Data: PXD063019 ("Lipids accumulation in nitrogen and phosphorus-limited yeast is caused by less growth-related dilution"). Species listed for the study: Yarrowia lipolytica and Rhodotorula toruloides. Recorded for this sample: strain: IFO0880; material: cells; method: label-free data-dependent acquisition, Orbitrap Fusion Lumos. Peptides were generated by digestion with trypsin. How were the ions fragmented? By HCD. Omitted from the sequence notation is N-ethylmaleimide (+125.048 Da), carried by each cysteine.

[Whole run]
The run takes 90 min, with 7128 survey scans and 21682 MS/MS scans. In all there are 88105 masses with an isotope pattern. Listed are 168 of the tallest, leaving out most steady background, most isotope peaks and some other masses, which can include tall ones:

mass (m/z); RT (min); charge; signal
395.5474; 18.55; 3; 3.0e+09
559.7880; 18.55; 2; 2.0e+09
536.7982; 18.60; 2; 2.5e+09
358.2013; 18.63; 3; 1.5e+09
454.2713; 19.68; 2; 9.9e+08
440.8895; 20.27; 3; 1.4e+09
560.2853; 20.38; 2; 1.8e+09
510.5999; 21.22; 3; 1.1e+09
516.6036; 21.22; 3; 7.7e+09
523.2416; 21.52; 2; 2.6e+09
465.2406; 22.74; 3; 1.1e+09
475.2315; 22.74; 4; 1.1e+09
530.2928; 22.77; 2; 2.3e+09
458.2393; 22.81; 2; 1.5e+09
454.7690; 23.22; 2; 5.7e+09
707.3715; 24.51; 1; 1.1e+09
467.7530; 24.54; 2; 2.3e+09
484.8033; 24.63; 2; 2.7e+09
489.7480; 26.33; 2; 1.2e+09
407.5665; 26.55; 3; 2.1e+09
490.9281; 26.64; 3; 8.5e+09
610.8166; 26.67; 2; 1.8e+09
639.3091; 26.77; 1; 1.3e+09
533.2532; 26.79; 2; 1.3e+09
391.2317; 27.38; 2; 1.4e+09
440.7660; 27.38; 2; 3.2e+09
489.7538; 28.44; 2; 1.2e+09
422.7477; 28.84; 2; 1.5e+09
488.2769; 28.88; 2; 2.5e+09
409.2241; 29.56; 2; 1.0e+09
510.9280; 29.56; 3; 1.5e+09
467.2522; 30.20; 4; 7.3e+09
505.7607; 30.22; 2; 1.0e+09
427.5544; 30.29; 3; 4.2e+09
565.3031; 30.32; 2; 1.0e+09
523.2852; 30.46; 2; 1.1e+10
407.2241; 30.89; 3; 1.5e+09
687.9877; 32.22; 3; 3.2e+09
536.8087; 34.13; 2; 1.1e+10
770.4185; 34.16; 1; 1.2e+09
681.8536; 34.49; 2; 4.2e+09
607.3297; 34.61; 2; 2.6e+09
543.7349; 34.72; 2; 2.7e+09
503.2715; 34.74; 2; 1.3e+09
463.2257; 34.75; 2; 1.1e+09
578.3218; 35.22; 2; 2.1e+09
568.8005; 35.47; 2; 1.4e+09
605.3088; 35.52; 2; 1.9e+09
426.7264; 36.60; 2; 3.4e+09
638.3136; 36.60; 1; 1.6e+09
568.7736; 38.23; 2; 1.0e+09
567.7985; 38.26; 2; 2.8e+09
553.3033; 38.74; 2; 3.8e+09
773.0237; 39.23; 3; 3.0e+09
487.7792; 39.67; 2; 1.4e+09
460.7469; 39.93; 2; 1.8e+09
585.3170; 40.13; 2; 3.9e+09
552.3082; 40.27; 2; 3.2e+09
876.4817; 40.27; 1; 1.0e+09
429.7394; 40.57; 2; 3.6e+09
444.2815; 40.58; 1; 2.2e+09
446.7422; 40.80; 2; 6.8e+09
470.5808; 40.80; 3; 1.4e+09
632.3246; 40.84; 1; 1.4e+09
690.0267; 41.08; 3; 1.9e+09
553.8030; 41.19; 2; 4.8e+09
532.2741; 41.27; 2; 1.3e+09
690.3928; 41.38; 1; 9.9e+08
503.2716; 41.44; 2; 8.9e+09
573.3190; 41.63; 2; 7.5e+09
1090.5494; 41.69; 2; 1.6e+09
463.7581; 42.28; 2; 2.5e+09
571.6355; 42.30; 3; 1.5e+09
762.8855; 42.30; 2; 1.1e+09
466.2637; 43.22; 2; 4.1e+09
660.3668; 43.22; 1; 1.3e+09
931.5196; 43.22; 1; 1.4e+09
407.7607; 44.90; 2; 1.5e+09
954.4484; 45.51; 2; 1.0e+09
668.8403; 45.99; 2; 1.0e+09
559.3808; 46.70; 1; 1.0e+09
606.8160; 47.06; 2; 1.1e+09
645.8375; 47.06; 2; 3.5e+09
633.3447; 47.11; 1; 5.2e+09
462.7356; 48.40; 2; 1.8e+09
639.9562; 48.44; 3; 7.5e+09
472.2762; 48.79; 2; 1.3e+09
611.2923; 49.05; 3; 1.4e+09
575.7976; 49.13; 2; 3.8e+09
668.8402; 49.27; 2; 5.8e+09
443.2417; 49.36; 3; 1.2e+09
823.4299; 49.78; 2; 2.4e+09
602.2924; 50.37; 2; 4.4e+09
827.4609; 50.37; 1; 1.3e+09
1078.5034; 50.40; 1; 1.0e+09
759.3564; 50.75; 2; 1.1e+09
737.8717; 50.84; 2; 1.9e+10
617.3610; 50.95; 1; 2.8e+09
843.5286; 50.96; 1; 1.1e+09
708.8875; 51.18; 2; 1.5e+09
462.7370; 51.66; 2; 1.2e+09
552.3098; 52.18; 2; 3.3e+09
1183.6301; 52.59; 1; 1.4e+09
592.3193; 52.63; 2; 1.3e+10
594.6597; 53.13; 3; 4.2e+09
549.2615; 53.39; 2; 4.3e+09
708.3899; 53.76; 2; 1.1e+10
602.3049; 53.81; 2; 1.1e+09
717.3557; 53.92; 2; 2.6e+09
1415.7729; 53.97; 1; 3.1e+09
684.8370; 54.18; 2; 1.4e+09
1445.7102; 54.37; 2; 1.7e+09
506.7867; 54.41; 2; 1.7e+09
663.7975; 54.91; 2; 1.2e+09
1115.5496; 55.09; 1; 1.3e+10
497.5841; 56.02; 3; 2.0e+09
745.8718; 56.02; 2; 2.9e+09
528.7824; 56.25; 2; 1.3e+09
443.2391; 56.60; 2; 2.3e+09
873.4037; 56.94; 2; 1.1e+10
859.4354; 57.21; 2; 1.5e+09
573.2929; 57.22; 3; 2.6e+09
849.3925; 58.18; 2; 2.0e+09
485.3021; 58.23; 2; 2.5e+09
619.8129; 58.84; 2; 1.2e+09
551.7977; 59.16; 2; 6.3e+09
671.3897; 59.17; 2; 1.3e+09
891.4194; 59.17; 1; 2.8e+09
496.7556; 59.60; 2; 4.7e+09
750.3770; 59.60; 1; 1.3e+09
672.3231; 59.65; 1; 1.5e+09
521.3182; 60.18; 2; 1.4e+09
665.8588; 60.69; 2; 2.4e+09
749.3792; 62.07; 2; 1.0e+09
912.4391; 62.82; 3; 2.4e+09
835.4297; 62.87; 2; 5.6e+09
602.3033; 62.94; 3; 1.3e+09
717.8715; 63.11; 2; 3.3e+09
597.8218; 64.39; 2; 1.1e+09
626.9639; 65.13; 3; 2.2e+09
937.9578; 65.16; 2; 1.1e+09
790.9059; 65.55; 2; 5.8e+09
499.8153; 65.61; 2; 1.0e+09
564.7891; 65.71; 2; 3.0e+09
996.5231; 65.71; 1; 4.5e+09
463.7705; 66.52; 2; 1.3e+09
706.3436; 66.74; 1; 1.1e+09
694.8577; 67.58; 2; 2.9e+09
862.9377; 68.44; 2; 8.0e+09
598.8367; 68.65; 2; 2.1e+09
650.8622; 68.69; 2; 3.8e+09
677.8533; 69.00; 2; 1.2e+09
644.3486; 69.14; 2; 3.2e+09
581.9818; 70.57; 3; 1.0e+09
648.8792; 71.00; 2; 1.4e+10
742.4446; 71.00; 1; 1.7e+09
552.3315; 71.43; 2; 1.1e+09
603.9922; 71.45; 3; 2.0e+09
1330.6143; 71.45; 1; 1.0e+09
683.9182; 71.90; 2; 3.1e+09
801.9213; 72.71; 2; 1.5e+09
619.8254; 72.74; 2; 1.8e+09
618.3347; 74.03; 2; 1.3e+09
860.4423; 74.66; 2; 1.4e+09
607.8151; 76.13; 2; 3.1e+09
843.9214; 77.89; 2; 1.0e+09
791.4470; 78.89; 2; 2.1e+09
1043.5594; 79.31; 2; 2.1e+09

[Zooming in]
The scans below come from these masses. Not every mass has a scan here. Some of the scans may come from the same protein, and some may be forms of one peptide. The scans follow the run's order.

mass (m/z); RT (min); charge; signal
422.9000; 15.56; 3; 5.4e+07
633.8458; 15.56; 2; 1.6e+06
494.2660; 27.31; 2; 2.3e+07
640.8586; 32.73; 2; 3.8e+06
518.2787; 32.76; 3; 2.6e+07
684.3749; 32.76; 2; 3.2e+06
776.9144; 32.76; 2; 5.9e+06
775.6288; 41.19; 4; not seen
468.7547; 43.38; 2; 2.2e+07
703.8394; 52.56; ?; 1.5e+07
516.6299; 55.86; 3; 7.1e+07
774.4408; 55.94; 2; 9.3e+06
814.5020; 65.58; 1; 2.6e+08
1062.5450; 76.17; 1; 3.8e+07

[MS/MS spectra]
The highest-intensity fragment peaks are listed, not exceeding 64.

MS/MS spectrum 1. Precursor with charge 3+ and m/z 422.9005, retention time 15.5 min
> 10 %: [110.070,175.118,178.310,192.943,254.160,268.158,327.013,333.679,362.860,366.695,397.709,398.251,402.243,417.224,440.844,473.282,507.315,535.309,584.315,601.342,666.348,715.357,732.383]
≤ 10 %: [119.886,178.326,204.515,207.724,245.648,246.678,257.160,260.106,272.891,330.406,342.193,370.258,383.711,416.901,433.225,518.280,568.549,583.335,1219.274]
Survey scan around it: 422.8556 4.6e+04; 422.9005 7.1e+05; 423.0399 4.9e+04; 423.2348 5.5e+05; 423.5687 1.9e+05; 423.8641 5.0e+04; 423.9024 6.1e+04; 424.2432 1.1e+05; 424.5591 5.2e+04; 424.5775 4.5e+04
Ranking:
- RLQHMQAQVR 95%
Labelled peaks: 110.070 H immonium; 175.118 y_1; 257.160 y_2-NH3; 260.106 internal MQ; 268.158 b_4²⁺; 333.679 b_5²⁺; 366.695 y_6²⁺; 370.258 a_3; 397.709 b_6²⁺; 398.251 b_3; 402.243 y_3; 416.901 p-H2O³⁺; 417.224 p-NH3³⁺; 433.225 b_7²⁺; 473.282 y_4; 507.315 a_4; 518.280 b_4-NH3; 535.309 b_4; 584.315 y_5-NH3; 601.342 y_5; 666.348 b_5; 715.357 y_6-NH3; 732.383 y_6

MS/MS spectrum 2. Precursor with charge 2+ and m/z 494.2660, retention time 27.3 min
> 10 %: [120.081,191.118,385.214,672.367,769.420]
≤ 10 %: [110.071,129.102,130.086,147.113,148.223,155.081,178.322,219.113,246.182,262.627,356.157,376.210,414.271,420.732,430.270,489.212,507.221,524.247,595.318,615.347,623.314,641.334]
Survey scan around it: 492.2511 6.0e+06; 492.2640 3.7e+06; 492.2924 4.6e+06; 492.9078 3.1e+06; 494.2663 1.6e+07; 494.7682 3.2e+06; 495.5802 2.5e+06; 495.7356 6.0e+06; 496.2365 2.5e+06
Ranking:
- FAPGSNPAVK 99%
Labelled peaks: 120.081 F immonium; 129.102 y_1-H2O; 130.086 y_1-NH3; 147.113 y_1; 155.081 internal PG; 191.118 a_2; 219.113 b_2; 246.182 y_2; 356.157 internal PGSN; 376.210 y_8-H2O²⁺; 385.214 y_8²⁺; 414.271 y_4; 420.732 y_9²⁺; 524.247 internal PGSNPA; 615.347 y_6; 672.367 y_7; 769.420 y_8

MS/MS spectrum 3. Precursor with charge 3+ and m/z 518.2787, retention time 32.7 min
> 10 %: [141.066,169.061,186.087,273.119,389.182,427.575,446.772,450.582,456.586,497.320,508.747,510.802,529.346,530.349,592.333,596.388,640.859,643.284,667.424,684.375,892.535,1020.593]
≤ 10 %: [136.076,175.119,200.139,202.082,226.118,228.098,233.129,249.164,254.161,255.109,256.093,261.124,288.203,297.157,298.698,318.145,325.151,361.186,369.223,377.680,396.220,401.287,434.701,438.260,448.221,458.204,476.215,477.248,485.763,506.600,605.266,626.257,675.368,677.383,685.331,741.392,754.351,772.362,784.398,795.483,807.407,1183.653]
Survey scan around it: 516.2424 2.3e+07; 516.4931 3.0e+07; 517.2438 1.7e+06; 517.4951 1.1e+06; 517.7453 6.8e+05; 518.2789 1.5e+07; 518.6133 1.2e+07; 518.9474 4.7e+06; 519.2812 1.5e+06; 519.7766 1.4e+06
Ranking:
- ANSPYGAPQAVPRPK 99%
Labelled peaks: 136.076 Y immonium; 169.061 b_2-NH3; 186.087 b_2; 202.082 internal NS; 226.118 internal PQ; 233.129 internal PY-CO; 249.164 y_4²⁺; 254.161 internal PR; 255.109 b_3-H2O; 256.093 b_3-NH3; 261.124 internal PY; 273.119 b_3; 297.157 internal APQ; 298.698 y_5²⁺; 318.145 internal PYG; 389.182 internal PYGA; 427.575 y_12³⁺; 438.260 y_8-NH3²⁺; 446.772 y_8²⁺; 456.586 y_13³⁺; 497.320 y_4; 510.802 y_10²⁺; 592.333 y_11²⁺; 596.388 y_5; 640.859 y_12²⁺; 643.284 b_7-H2O; 667.424 y_6; 675.368 y_13-H2O²⁺; 684.375 y_13²⁺; 741.392 y_14²⁺; 795.483 y_7; 892.535 y_8; 1020.593 y_10; 1183.653 y_11

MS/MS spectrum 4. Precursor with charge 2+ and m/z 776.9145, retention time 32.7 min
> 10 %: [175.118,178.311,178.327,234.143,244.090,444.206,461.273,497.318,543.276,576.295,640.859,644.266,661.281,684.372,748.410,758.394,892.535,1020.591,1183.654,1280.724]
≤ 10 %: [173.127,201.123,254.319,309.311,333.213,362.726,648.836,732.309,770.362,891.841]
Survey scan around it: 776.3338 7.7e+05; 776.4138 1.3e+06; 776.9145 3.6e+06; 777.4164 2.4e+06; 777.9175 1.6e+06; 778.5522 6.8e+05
The same neutral mass as scan 3, at another charge and at about the same time. The peaks in common include that scan's y_4, y_8, y_10, y_11, y_12²⁺ and y_13²⁺.
Ranking:
- ANSPYGAPQAVPRPK 90%
Labelled peaks: 497.318 y_4; 640.859 y_12²⁺; 644.266 b_7-NH3; 684.372 y_13²⁺; 892.535 y_8; 1020.591 y_10; 1183.654 y_11

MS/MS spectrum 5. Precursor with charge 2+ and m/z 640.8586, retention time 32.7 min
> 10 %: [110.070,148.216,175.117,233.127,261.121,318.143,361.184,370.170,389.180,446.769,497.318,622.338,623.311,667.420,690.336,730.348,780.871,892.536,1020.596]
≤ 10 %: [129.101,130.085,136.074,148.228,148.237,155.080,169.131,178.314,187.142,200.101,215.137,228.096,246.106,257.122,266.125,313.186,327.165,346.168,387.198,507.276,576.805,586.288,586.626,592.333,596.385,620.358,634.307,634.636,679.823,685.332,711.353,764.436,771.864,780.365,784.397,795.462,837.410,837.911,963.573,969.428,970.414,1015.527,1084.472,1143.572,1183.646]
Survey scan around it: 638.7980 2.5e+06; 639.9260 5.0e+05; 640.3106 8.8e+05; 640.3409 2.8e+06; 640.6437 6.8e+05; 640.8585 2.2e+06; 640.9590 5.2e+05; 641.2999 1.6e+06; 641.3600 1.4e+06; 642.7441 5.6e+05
Compared with scan 3, this peptide measures about 272.11 Da lighter. The two peak together, so the shorter may have broken off the longer in the ion source. Recurring here: that scan's y_4, y_5, y_6, y_8, y_8²⁺, y_10, y_11 and y_11²⁺.
Ranking:
- PYGAPQAVPRPK 99%
Labelled peaks: 129.101 y_1-H2O; 130.085 y_1-NH3; 136.074 Y immonium; 200.101 internal QA; 233.127 a_2; 261.121 b_2; 318.143 b_3; 361.184 a_4; 389.180 b_4; 446.769 y_8²⁺; 497.318 y_4; 592.333 y_11²⁺; 596.385 y_5; 667.420 y_6; 685.332 b_7; 784.397 b_8; 892.536 y_8; 963.573 y_9; 1020.596 y_10; 1183.646 y_11

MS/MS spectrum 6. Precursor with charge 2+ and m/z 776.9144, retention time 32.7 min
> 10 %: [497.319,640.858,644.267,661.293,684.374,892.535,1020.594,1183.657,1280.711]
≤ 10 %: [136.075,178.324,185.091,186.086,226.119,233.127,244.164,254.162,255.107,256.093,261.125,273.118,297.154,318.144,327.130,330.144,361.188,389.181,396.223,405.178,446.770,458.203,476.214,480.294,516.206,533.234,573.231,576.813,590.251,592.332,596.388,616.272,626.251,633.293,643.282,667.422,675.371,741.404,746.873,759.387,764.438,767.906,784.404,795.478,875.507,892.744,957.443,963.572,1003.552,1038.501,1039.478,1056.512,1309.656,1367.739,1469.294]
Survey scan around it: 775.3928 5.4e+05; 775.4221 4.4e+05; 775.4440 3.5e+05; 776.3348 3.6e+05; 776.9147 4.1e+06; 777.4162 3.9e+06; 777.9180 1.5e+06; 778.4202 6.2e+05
The same neutral mass as scan 3, at another charge and at about the same time. The peaks in common include that scan's y_7, y_8, y_8²⁺, y_10, y_11, y_11²⁺, y_12²⁺ and y_13²⁺.
Ranking:
- ANSPYGAPQAVPRPK 99%
Labelled peaks: 136.075 Y immonium; 185.091 internal SP; 186.086 b_2; 226.119 internal PQ; 233.127 internal PY-CO; 244.164 y_2; 254.162 internal PR; 255.107 b_3-H2O; 256.093 b_3-NH3; 261.125 internal PY; 273.118 b_3; 297.154 internal APQ; 318.144 internal PYG; 389.181 internal PYGA; 396.223 internal PQAV; 405.178 internal SPYG; 446.770 y_8²⁺; 480.294 y_4-NH3; 497.319 y_4; 516.206 b_5-NH3; 533.234 b_5; 573.231 b_6-NH3; 590.251 b_6; 592.332 y_11²⁺; 596.388 y_5; 640.858 y_12²⁺; 643.282 b_7-H2O; 644.267 b_7-NH3; 661.293 b_7; 667.422 y_6; 675.371 y_13-H2O²⁺; 684.374 y_13²⁺; 767.906 p-H2O²⁺; 795.478 y_7; 875.507 y_8-NH3; 892.535 y_8; 957.443 b_10; 963.572 y_9; 1020.594 y_10; 1038.501 b_11-H2O; 1039.478 b_11-NH3; 1056.512 b_11; 1183.657 y_11; 1280.711 y_12; 1309.656 b_13; 1367.739 y_13

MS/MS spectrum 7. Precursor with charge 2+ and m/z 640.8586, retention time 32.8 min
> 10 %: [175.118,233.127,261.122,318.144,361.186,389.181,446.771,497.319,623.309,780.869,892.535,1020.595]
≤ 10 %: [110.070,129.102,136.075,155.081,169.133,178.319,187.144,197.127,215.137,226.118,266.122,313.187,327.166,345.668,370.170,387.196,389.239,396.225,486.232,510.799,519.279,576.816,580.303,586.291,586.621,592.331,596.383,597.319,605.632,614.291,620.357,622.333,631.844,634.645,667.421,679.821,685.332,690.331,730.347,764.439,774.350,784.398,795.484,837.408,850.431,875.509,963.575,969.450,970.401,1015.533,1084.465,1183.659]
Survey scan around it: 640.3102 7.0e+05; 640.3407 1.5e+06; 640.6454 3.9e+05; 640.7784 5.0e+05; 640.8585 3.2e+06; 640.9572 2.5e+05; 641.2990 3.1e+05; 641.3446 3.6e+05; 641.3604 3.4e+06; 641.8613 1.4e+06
The same precursor as scan 5 and at about the same time. Shared peaks include that scan's y_5, y_6, y_8, y_8²⁺, y_9, y_10, y_11 and y_11²⁺.
Ranking:
- PYGAPQAVPRPK 99%
Labelled peaks: 129.102 y_1-H2O; 136.075 Y immonium; 169.133 internal VP-CO; 197.127 internal VP; 226.118 internal PQ; 233.127 a_2; 261.122 b_2; 318.144 b_3; 361.186 a_4; 389.181 b_4; 396.225 internal PQAV; 446.771 y_8²⁺; 486.232 b_5; 497.319 y_4; 510.799 y_10²⁺; 519.279 b_10²⁺; 592.331 y_11²⁺; 596.383 y_5; 614.291 b_6; 667.421 y_6; 685.332 b_7; 784.398 b_8; 795.484 y_7; 875.509 y_8-NH3; 892.535 y_8; 963.575 y_9; 1020.595 y_10; 1183.659 y_11

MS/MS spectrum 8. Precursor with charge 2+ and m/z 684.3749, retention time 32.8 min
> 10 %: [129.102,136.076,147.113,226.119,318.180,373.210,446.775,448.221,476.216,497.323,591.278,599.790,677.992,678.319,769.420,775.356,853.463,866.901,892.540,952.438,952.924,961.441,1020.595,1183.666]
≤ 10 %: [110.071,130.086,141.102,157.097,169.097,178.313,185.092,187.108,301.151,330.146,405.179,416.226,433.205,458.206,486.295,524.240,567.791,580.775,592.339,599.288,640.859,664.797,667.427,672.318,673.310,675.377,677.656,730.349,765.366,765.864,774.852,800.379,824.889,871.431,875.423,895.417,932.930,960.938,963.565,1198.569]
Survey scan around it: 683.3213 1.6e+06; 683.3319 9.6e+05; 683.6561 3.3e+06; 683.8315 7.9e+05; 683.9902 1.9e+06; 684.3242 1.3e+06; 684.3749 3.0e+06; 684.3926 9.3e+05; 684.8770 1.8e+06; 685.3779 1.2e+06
Compared with scan 5, this peptide measures about 87.03 Da heavier. The two peak together, so the shorter may have broken off the longer in the ion source. The peaks in common include that scan's y_4, y_6, y_8, y_8²⁺, y_9, y_10, y_11 and y_11²⁺. Shifted by that mass: scan 5's b_3 to 405.179 (b_4 here), b_4 to 476.216 (b_5 here), b_8 to 871.431 (b_9 here).
Ranking:
- SPYGAPQAVPRPK 99%
Labelled peaks: 129.102 y_1-H2O; 130.086 y_1-NH3; 136.076 Y immonium; 147.113 y_1; 157.097 a_2; 185.092 b_2; 226.119 internal GAP; 330.146 b_3-H2O; 405.179 b_4; 446.775 y_8²⁺; 448.221 a_5; 458.206 b_5-H2O; 476.216 b_5; 497.323 y_4; 592.339 y_11²⁺; 640.859 y_12²⁺; 667.427 y_6; 675.377 p-H2O²⁺; 871.431 b_9; 892.540 y_8; 963.565 y_9; 1020.595 y_10; 1183.666 y_11

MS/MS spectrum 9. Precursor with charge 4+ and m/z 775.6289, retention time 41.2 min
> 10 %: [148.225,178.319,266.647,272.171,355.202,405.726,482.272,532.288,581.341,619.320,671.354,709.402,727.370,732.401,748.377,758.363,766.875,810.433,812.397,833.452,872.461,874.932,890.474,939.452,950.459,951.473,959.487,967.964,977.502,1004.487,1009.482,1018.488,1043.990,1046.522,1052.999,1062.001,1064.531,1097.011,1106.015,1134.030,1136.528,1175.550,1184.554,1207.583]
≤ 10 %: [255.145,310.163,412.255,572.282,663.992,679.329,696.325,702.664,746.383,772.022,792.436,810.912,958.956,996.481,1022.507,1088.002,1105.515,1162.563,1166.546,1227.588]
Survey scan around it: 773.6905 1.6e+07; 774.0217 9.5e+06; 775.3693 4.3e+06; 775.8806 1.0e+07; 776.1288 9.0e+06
Ranking:
- IRPDVQTPPSRDEQEEGTSSGTLSPYPR 99%
Labelled peaks: 255.145 y_2-NH3; 266.647 y_4²⁺; 272.171 y_2; 310.163 y_5²⁺; 355.202 b_6²⁺; 405.726 b_7²⁺; 482.272 b_4; 532.288 y_4; 581.341 b_5; 619.320 y_5; 679.329 b_18³⁺; 709.402 b_6; 732.401 y_6; 746.383 b_13²⁺; 792.436 b_7-H2O; 833.452 y_7; 872.461 y_8-H2O; 874.932 b_15²⁺; 890.474 y_8; 939.452 b_16²⁺; 958.956 b_17-H2O²⁺; 959.487 y_9-H2O; 967.964 b_17²⁺; 977.502 y_9; 1009.482 b_18-H2O²⁺; 1018.488 b_18²⁺; 1046.522 y_10-H2O; 1052.999 b_19-H2O²⁺; 1062.001 b_19²⁺; 1064.531 y_10; 1088.002 y_20-H2O²⁺; 1097.011 y_20²⁺; 1105.515 b_20²⁺; 1106.015 b_20²⁺ isotope; 1134.030 b_21²⁺; 1136.528 y_21-H2O²⁺; 1175.550 b_22-H2O²⁺; 1184.554 b_22²⁺

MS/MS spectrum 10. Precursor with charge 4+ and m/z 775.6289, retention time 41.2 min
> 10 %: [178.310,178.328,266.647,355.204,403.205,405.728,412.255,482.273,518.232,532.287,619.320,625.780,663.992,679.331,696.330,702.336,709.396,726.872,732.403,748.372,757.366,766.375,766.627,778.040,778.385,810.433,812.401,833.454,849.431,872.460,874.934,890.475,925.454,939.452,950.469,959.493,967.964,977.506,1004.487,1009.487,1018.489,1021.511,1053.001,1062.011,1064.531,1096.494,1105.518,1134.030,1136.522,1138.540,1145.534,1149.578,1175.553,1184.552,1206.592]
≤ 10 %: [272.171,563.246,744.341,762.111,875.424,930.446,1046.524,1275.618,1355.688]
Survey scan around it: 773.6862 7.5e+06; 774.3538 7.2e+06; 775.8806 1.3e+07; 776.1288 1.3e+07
The same precursor as scan 9 and at about the same time. Recurring here: that scan's y_4, y_4²⁺, y_5, y_6, y_7, y_8, y_9 and y_10.
Ranking:
- IRPDVQTPPSRDEQEEGTSSGTLSPYPR 99%
Labelled peaks: 266.647 y_4²⁺; 272.171 y_2; 355.204 b_6²⁺; 405.728 b_7²⁺; 482.273 b_4; 532.287 y_4; 619.320 y_5; 679.331 b_18³⁺; 709.396 b_6; 732.403 y_6; 833.454 y_7; 872.460 y_8-H2O; 874.934 b_15²⁺; 890.475 y_8; 930.446 b_16-H2O²⁺; 939.452 b_16²⁺; 959.493 y_9-H2O; 967.964 b_17²⁺; 977.506 y_9; 1009.487 b_18-H2O²⁺; 1018.489 b_18²⁺; 1046.524 y_10-H2O; 1053.001 b_19-H2O²⁺; 1062.011 b_19²⁺; 1064.531 y_10; 1105.518 b_20²⁺; 1134.030 b_21²⁺; 1136.522 y_21-H2O²⁺; 1145.534 y_21²⁺; 1175.553 b_22-H2O²⁺; 1184.552 b_22²⁺; 1275.618 b_24-H2O²⁺

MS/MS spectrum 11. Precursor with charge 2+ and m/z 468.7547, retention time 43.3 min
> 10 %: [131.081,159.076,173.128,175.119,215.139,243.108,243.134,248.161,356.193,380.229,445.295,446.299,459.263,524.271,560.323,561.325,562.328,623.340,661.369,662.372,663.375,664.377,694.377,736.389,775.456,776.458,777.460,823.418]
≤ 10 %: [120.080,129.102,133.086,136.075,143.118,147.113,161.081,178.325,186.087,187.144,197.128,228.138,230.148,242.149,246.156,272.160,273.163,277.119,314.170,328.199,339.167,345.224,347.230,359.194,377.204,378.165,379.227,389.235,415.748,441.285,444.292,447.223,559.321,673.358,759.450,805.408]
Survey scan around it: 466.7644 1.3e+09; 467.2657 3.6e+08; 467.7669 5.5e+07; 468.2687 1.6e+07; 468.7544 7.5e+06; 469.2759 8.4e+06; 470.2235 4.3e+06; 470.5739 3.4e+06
Ranking:
- LEAVFETK 99%
Labelled peaks: 120.080 F immonium; 129.102 y_1-H2O; 147.113 y_1; 215.139 a_2; 230.148 y_2-H2O; 243.134 b_2; 248.161 y_2; 314.170 b_3; 359.194 y_3-H2O; 377.204 y_3; 378.165 internal FET; 447.223 internal EAVF; 524.271 y_4; 623.340 y_5; 694.377 y_6; 805.408 y_7-H2O; 823.418 y_7

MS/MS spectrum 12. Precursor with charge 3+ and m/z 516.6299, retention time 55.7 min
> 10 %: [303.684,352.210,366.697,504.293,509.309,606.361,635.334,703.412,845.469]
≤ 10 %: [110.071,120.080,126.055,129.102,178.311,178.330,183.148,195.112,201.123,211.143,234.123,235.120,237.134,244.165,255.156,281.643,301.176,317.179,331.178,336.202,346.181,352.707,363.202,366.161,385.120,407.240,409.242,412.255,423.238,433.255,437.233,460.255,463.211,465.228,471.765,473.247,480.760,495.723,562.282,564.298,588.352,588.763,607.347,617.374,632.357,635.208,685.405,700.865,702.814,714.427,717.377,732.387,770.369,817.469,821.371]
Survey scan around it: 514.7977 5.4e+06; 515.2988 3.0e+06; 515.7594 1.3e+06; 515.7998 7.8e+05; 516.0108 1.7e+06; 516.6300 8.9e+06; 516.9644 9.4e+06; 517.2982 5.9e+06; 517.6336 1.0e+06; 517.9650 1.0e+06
Ranking:
- MPHVVAPLPPPPAPK 99%
Labelled peaks: 110.071 H immonium; 129.102 y_1-H2O; 183.148 internal PL-CO; 195.112 internal PP; 211.143 internal PL; 235.120 internal PH; 237.134 internal HV; 244.165 y_2; 255.156 y_5²⁺; 303.684 y_6²⁺; 336.202 internal HVV; 352.210 y_7²⁺; 363.202 internal PPPA; 366.161 b_3; 366.697 b_7²⁺; 407.240 internal HVVA; 412.255 y_4; 423.238 b_8²⁺; 433.255 internal PHVV; 437.233 a_4; 460.255 internal PPPPA; 465.228 b_4; 471.765 b_9²⁺; 504.293 internal PHVVA; 509.309 y_5; 564.298 b_5; 606.361 y_6; 635.334 b_6; 703.412 y_7; 732.387 b_7; 845.469 b_8

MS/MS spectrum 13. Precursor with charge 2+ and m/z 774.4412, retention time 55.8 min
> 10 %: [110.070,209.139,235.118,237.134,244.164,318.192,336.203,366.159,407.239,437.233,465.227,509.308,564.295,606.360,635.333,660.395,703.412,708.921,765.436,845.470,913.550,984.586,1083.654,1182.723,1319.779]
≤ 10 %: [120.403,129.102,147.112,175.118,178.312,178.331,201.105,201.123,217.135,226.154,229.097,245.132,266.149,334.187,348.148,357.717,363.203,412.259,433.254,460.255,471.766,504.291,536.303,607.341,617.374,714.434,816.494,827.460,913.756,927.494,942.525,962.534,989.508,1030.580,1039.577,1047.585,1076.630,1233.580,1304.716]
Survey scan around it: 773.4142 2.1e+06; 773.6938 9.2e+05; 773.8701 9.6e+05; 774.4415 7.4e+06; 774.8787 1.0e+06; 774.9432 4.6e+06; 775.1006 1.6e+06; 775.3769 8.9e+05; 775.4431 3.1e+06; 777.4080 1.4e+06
Same neutral mass as scan 12, at another charge and at about the same time. Recurring here: scan 12's b_6, b_8, b_9²⁺, y_2, y_4, y_5, y_6 and y_7.
Ranking:
- MPHVVAPLPPPPAPK 99%
Labelled peaks: 110.070 H immonium; 129.102 y_1-H2O; 147.112 y_1; 201.105 a_2; 209.139 internal HV-CO; 226.154 y_2-H2O; 229.097 b_2; 235.118 internal PH; 237.134 internal HV; 244.164 y_2; 266.149 internal PPA; 334.187 internal PHV; 336.203 internal HVV; 348.148 b_3-H2O; 363.203 internal PPPA; 366.159 b_3; 407.239 internal HVVA; 412.259 y_4; 433.254 internal PHVV; 437.233 a_4; 460.255 internal PPPPA; 465.227 b_4; 471.766 b_9²⁺; 504.291 internal PHVVA; 509.308 y_5; 536.303 a_5; 564.295 b_5; 606.360 y_6; 607.341 a_6; 635.333 b_6; 660.395 y_13²⁺; 703.412 y_7; 708.921 y_14²⁺; 765.436 p-H2O²⁺; 816.494 y_8; 827.460 b_8-H2O; 845.470 b_8; 913.550 y_9; 942.525 b_9; 984.586 y_10; 1039.577 b_10; 1083.654 y_11; 1182.723 y_12; 1304.716 b_13; 1319.779 y_13

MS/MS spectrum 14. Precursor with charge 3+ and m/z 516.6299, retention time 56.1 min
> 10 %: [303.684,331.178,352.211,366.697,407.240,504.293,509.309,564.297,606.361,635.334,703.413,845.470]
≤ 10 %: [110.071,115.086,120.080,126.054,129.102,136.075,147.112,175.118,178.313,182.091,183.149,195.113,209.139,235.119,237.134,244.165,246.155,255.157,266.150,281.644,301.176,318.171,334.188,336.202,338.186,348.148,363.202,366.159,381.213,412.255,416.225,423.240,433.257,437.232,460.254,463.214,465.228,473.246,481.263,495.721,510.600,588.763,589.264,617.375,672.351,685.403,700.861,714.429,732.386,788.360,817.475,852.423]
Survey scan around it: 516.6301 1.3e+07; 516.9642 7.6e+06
The same precursor as scan 12 and at about the same time. The peaks in common include scan 12's y_2, y_4, y_5, y_5²⁺, y_6, y_6²⁺, y_7 and y_7²⁺.
Ranking:
- MPHVVAPLPPPPAPK 99%
Labelled peaks: 110.071 H immonium; 129.102 y_1-H2O; 147.112 y_1; 195.113 internal PP; 209.139 internal HV-CO; 235.119 internal PH; 237.134 internal HV; 244.165 y_2; 255.157 y_5²⁺; 266.150 internal PPA; 303.684 y_6²⁺; 318.171 b_6²⁺; 334.188 internal PHV; 336.202 internal HVV; 348.148 b_3-H2O; 352.211 y_7²⁺; 363.202 internal PPPA; 366.159 b_3; 366.697 b_7²⁺; 407.240 internal HVVA; 412.255 y_4; 423.240 b_8²⁺; 433.257 internal PHVV; 437.232 a_4; 460.254 internal PPPPA; 465.228 b_4; 504.293 internal PHVVA; 509.309 y_5; 564.297 b_5; 606.361 y_6; 635.334 b_6; 703.413 y_7; 732.386 b_7; 817.475 a_8; 845.470 b_8

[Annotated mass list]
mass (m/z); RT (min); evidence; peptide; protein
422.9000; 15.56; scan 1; RLQHMQAQVR; BY PROTMAP: gi|342319611|gb|EGU11558.1| Bromodomain-containing protein [Rhodotorula glutinis ATCC 204091] (A0A0K3CFN3)
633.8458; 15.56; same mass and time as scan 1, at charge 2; RLQHMQAQVR; BY PROTMAP: gi|342319611|gb|EGU11558.1| Bromodomain-containing protein [Rhodotorula glutinis ATCC 204091] (A0A0K3CFN3)
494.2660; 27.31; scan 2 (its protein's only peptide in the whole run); FAPGSNPAVK; Alpha/Beta hydrolase fold (A0A0K3CFL3) (rests on one peptide)
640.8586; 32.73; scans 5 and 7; PYGAPQAVPRPK; BY PROTMAP: gi|342319611|gb|EGU11558.1| Bromodomain-containing protein [Rhodotorula glutinis ATCC 204091] (A0A0K3CFN3)
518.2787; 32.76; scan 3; ANSPYGAPQAVPRPK; BY PROTMAP: gi|342319611|gb|EGU11558.1| Bromodomain-containing protein [Rhodotorula glutinis ATCC 204091] (A0A0K3CFN3)
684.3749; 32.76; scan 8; SPYGAPQAVPRPK; BY PROTMAP: gi|342319611|gb|EGU11558.1| Bromodomain-containing protein [Rhodotorula glutinis ATCC 204091] (A0A0K3CFN3)
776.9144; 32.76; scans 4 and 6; ANSPYGAPQAVPRPK; BY PROTMAP: gi|342319611|gb|EGU11558.1| Bromodomain-containing protein [Rhodotorula glutinis ATCC 204091] (A0A0K3CFN3)
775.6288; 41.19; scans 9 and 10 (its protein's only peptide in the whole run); IRPDVQTPPSRDEQEEGTSSGTLSPYPR; BY PROTMAP: gi|472588148|gb|EMS25620.1| sulfate permease [Rhodosporidium toruloides NP11] gi|647395934|emb|CDR37845.1| RHTO0S03e00254g1_1 [Rhodosporidium toruloides] (A0A0K3CME0) (rests on one peptide)
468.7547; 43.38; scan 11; LEAVFETK; BY PROTMAP: gi|342319611|gb|EGU11558.1| Bromodomain-containing protein [Rhodotorula glutinis ATCC 204091] (A0A0K3CFN3)
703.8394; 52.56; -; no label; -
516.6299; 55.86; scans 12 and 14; MPHVVAPLPPPPAPK; BY PROTMAP: gi|342319611|gb|EGU11558.1| Bromodomain-containing protein [Rhodotorula glutinis ATCC 204091] (A0A0K3CFN3)
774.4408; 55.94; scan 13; MPHVVAPLPPPPAPK; BY PROTMAP: gi|342319611|gb|EGU11558.1| Bromodomain-containing protein [Rhodotorula glutinis ATCC 204091] (A0A0K3CFN3)
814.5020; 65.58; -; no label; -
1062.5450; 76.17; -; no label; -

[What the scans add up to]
- Scans 1, 3, 4, 5, 6, 7, 8, 11, 12, 13 and 14: 6 peptides of BY PROTMAP: gi|342319611|gb|EGU11558.1| Bromodomain-containing protein [Rhodotorula glutinis ATCC 204091] (FGENESH: predicted gene_6.93, A0A0K3CFN3). These scans cover residues 749-756, 804-828 and 843-857 of its 1090 residues.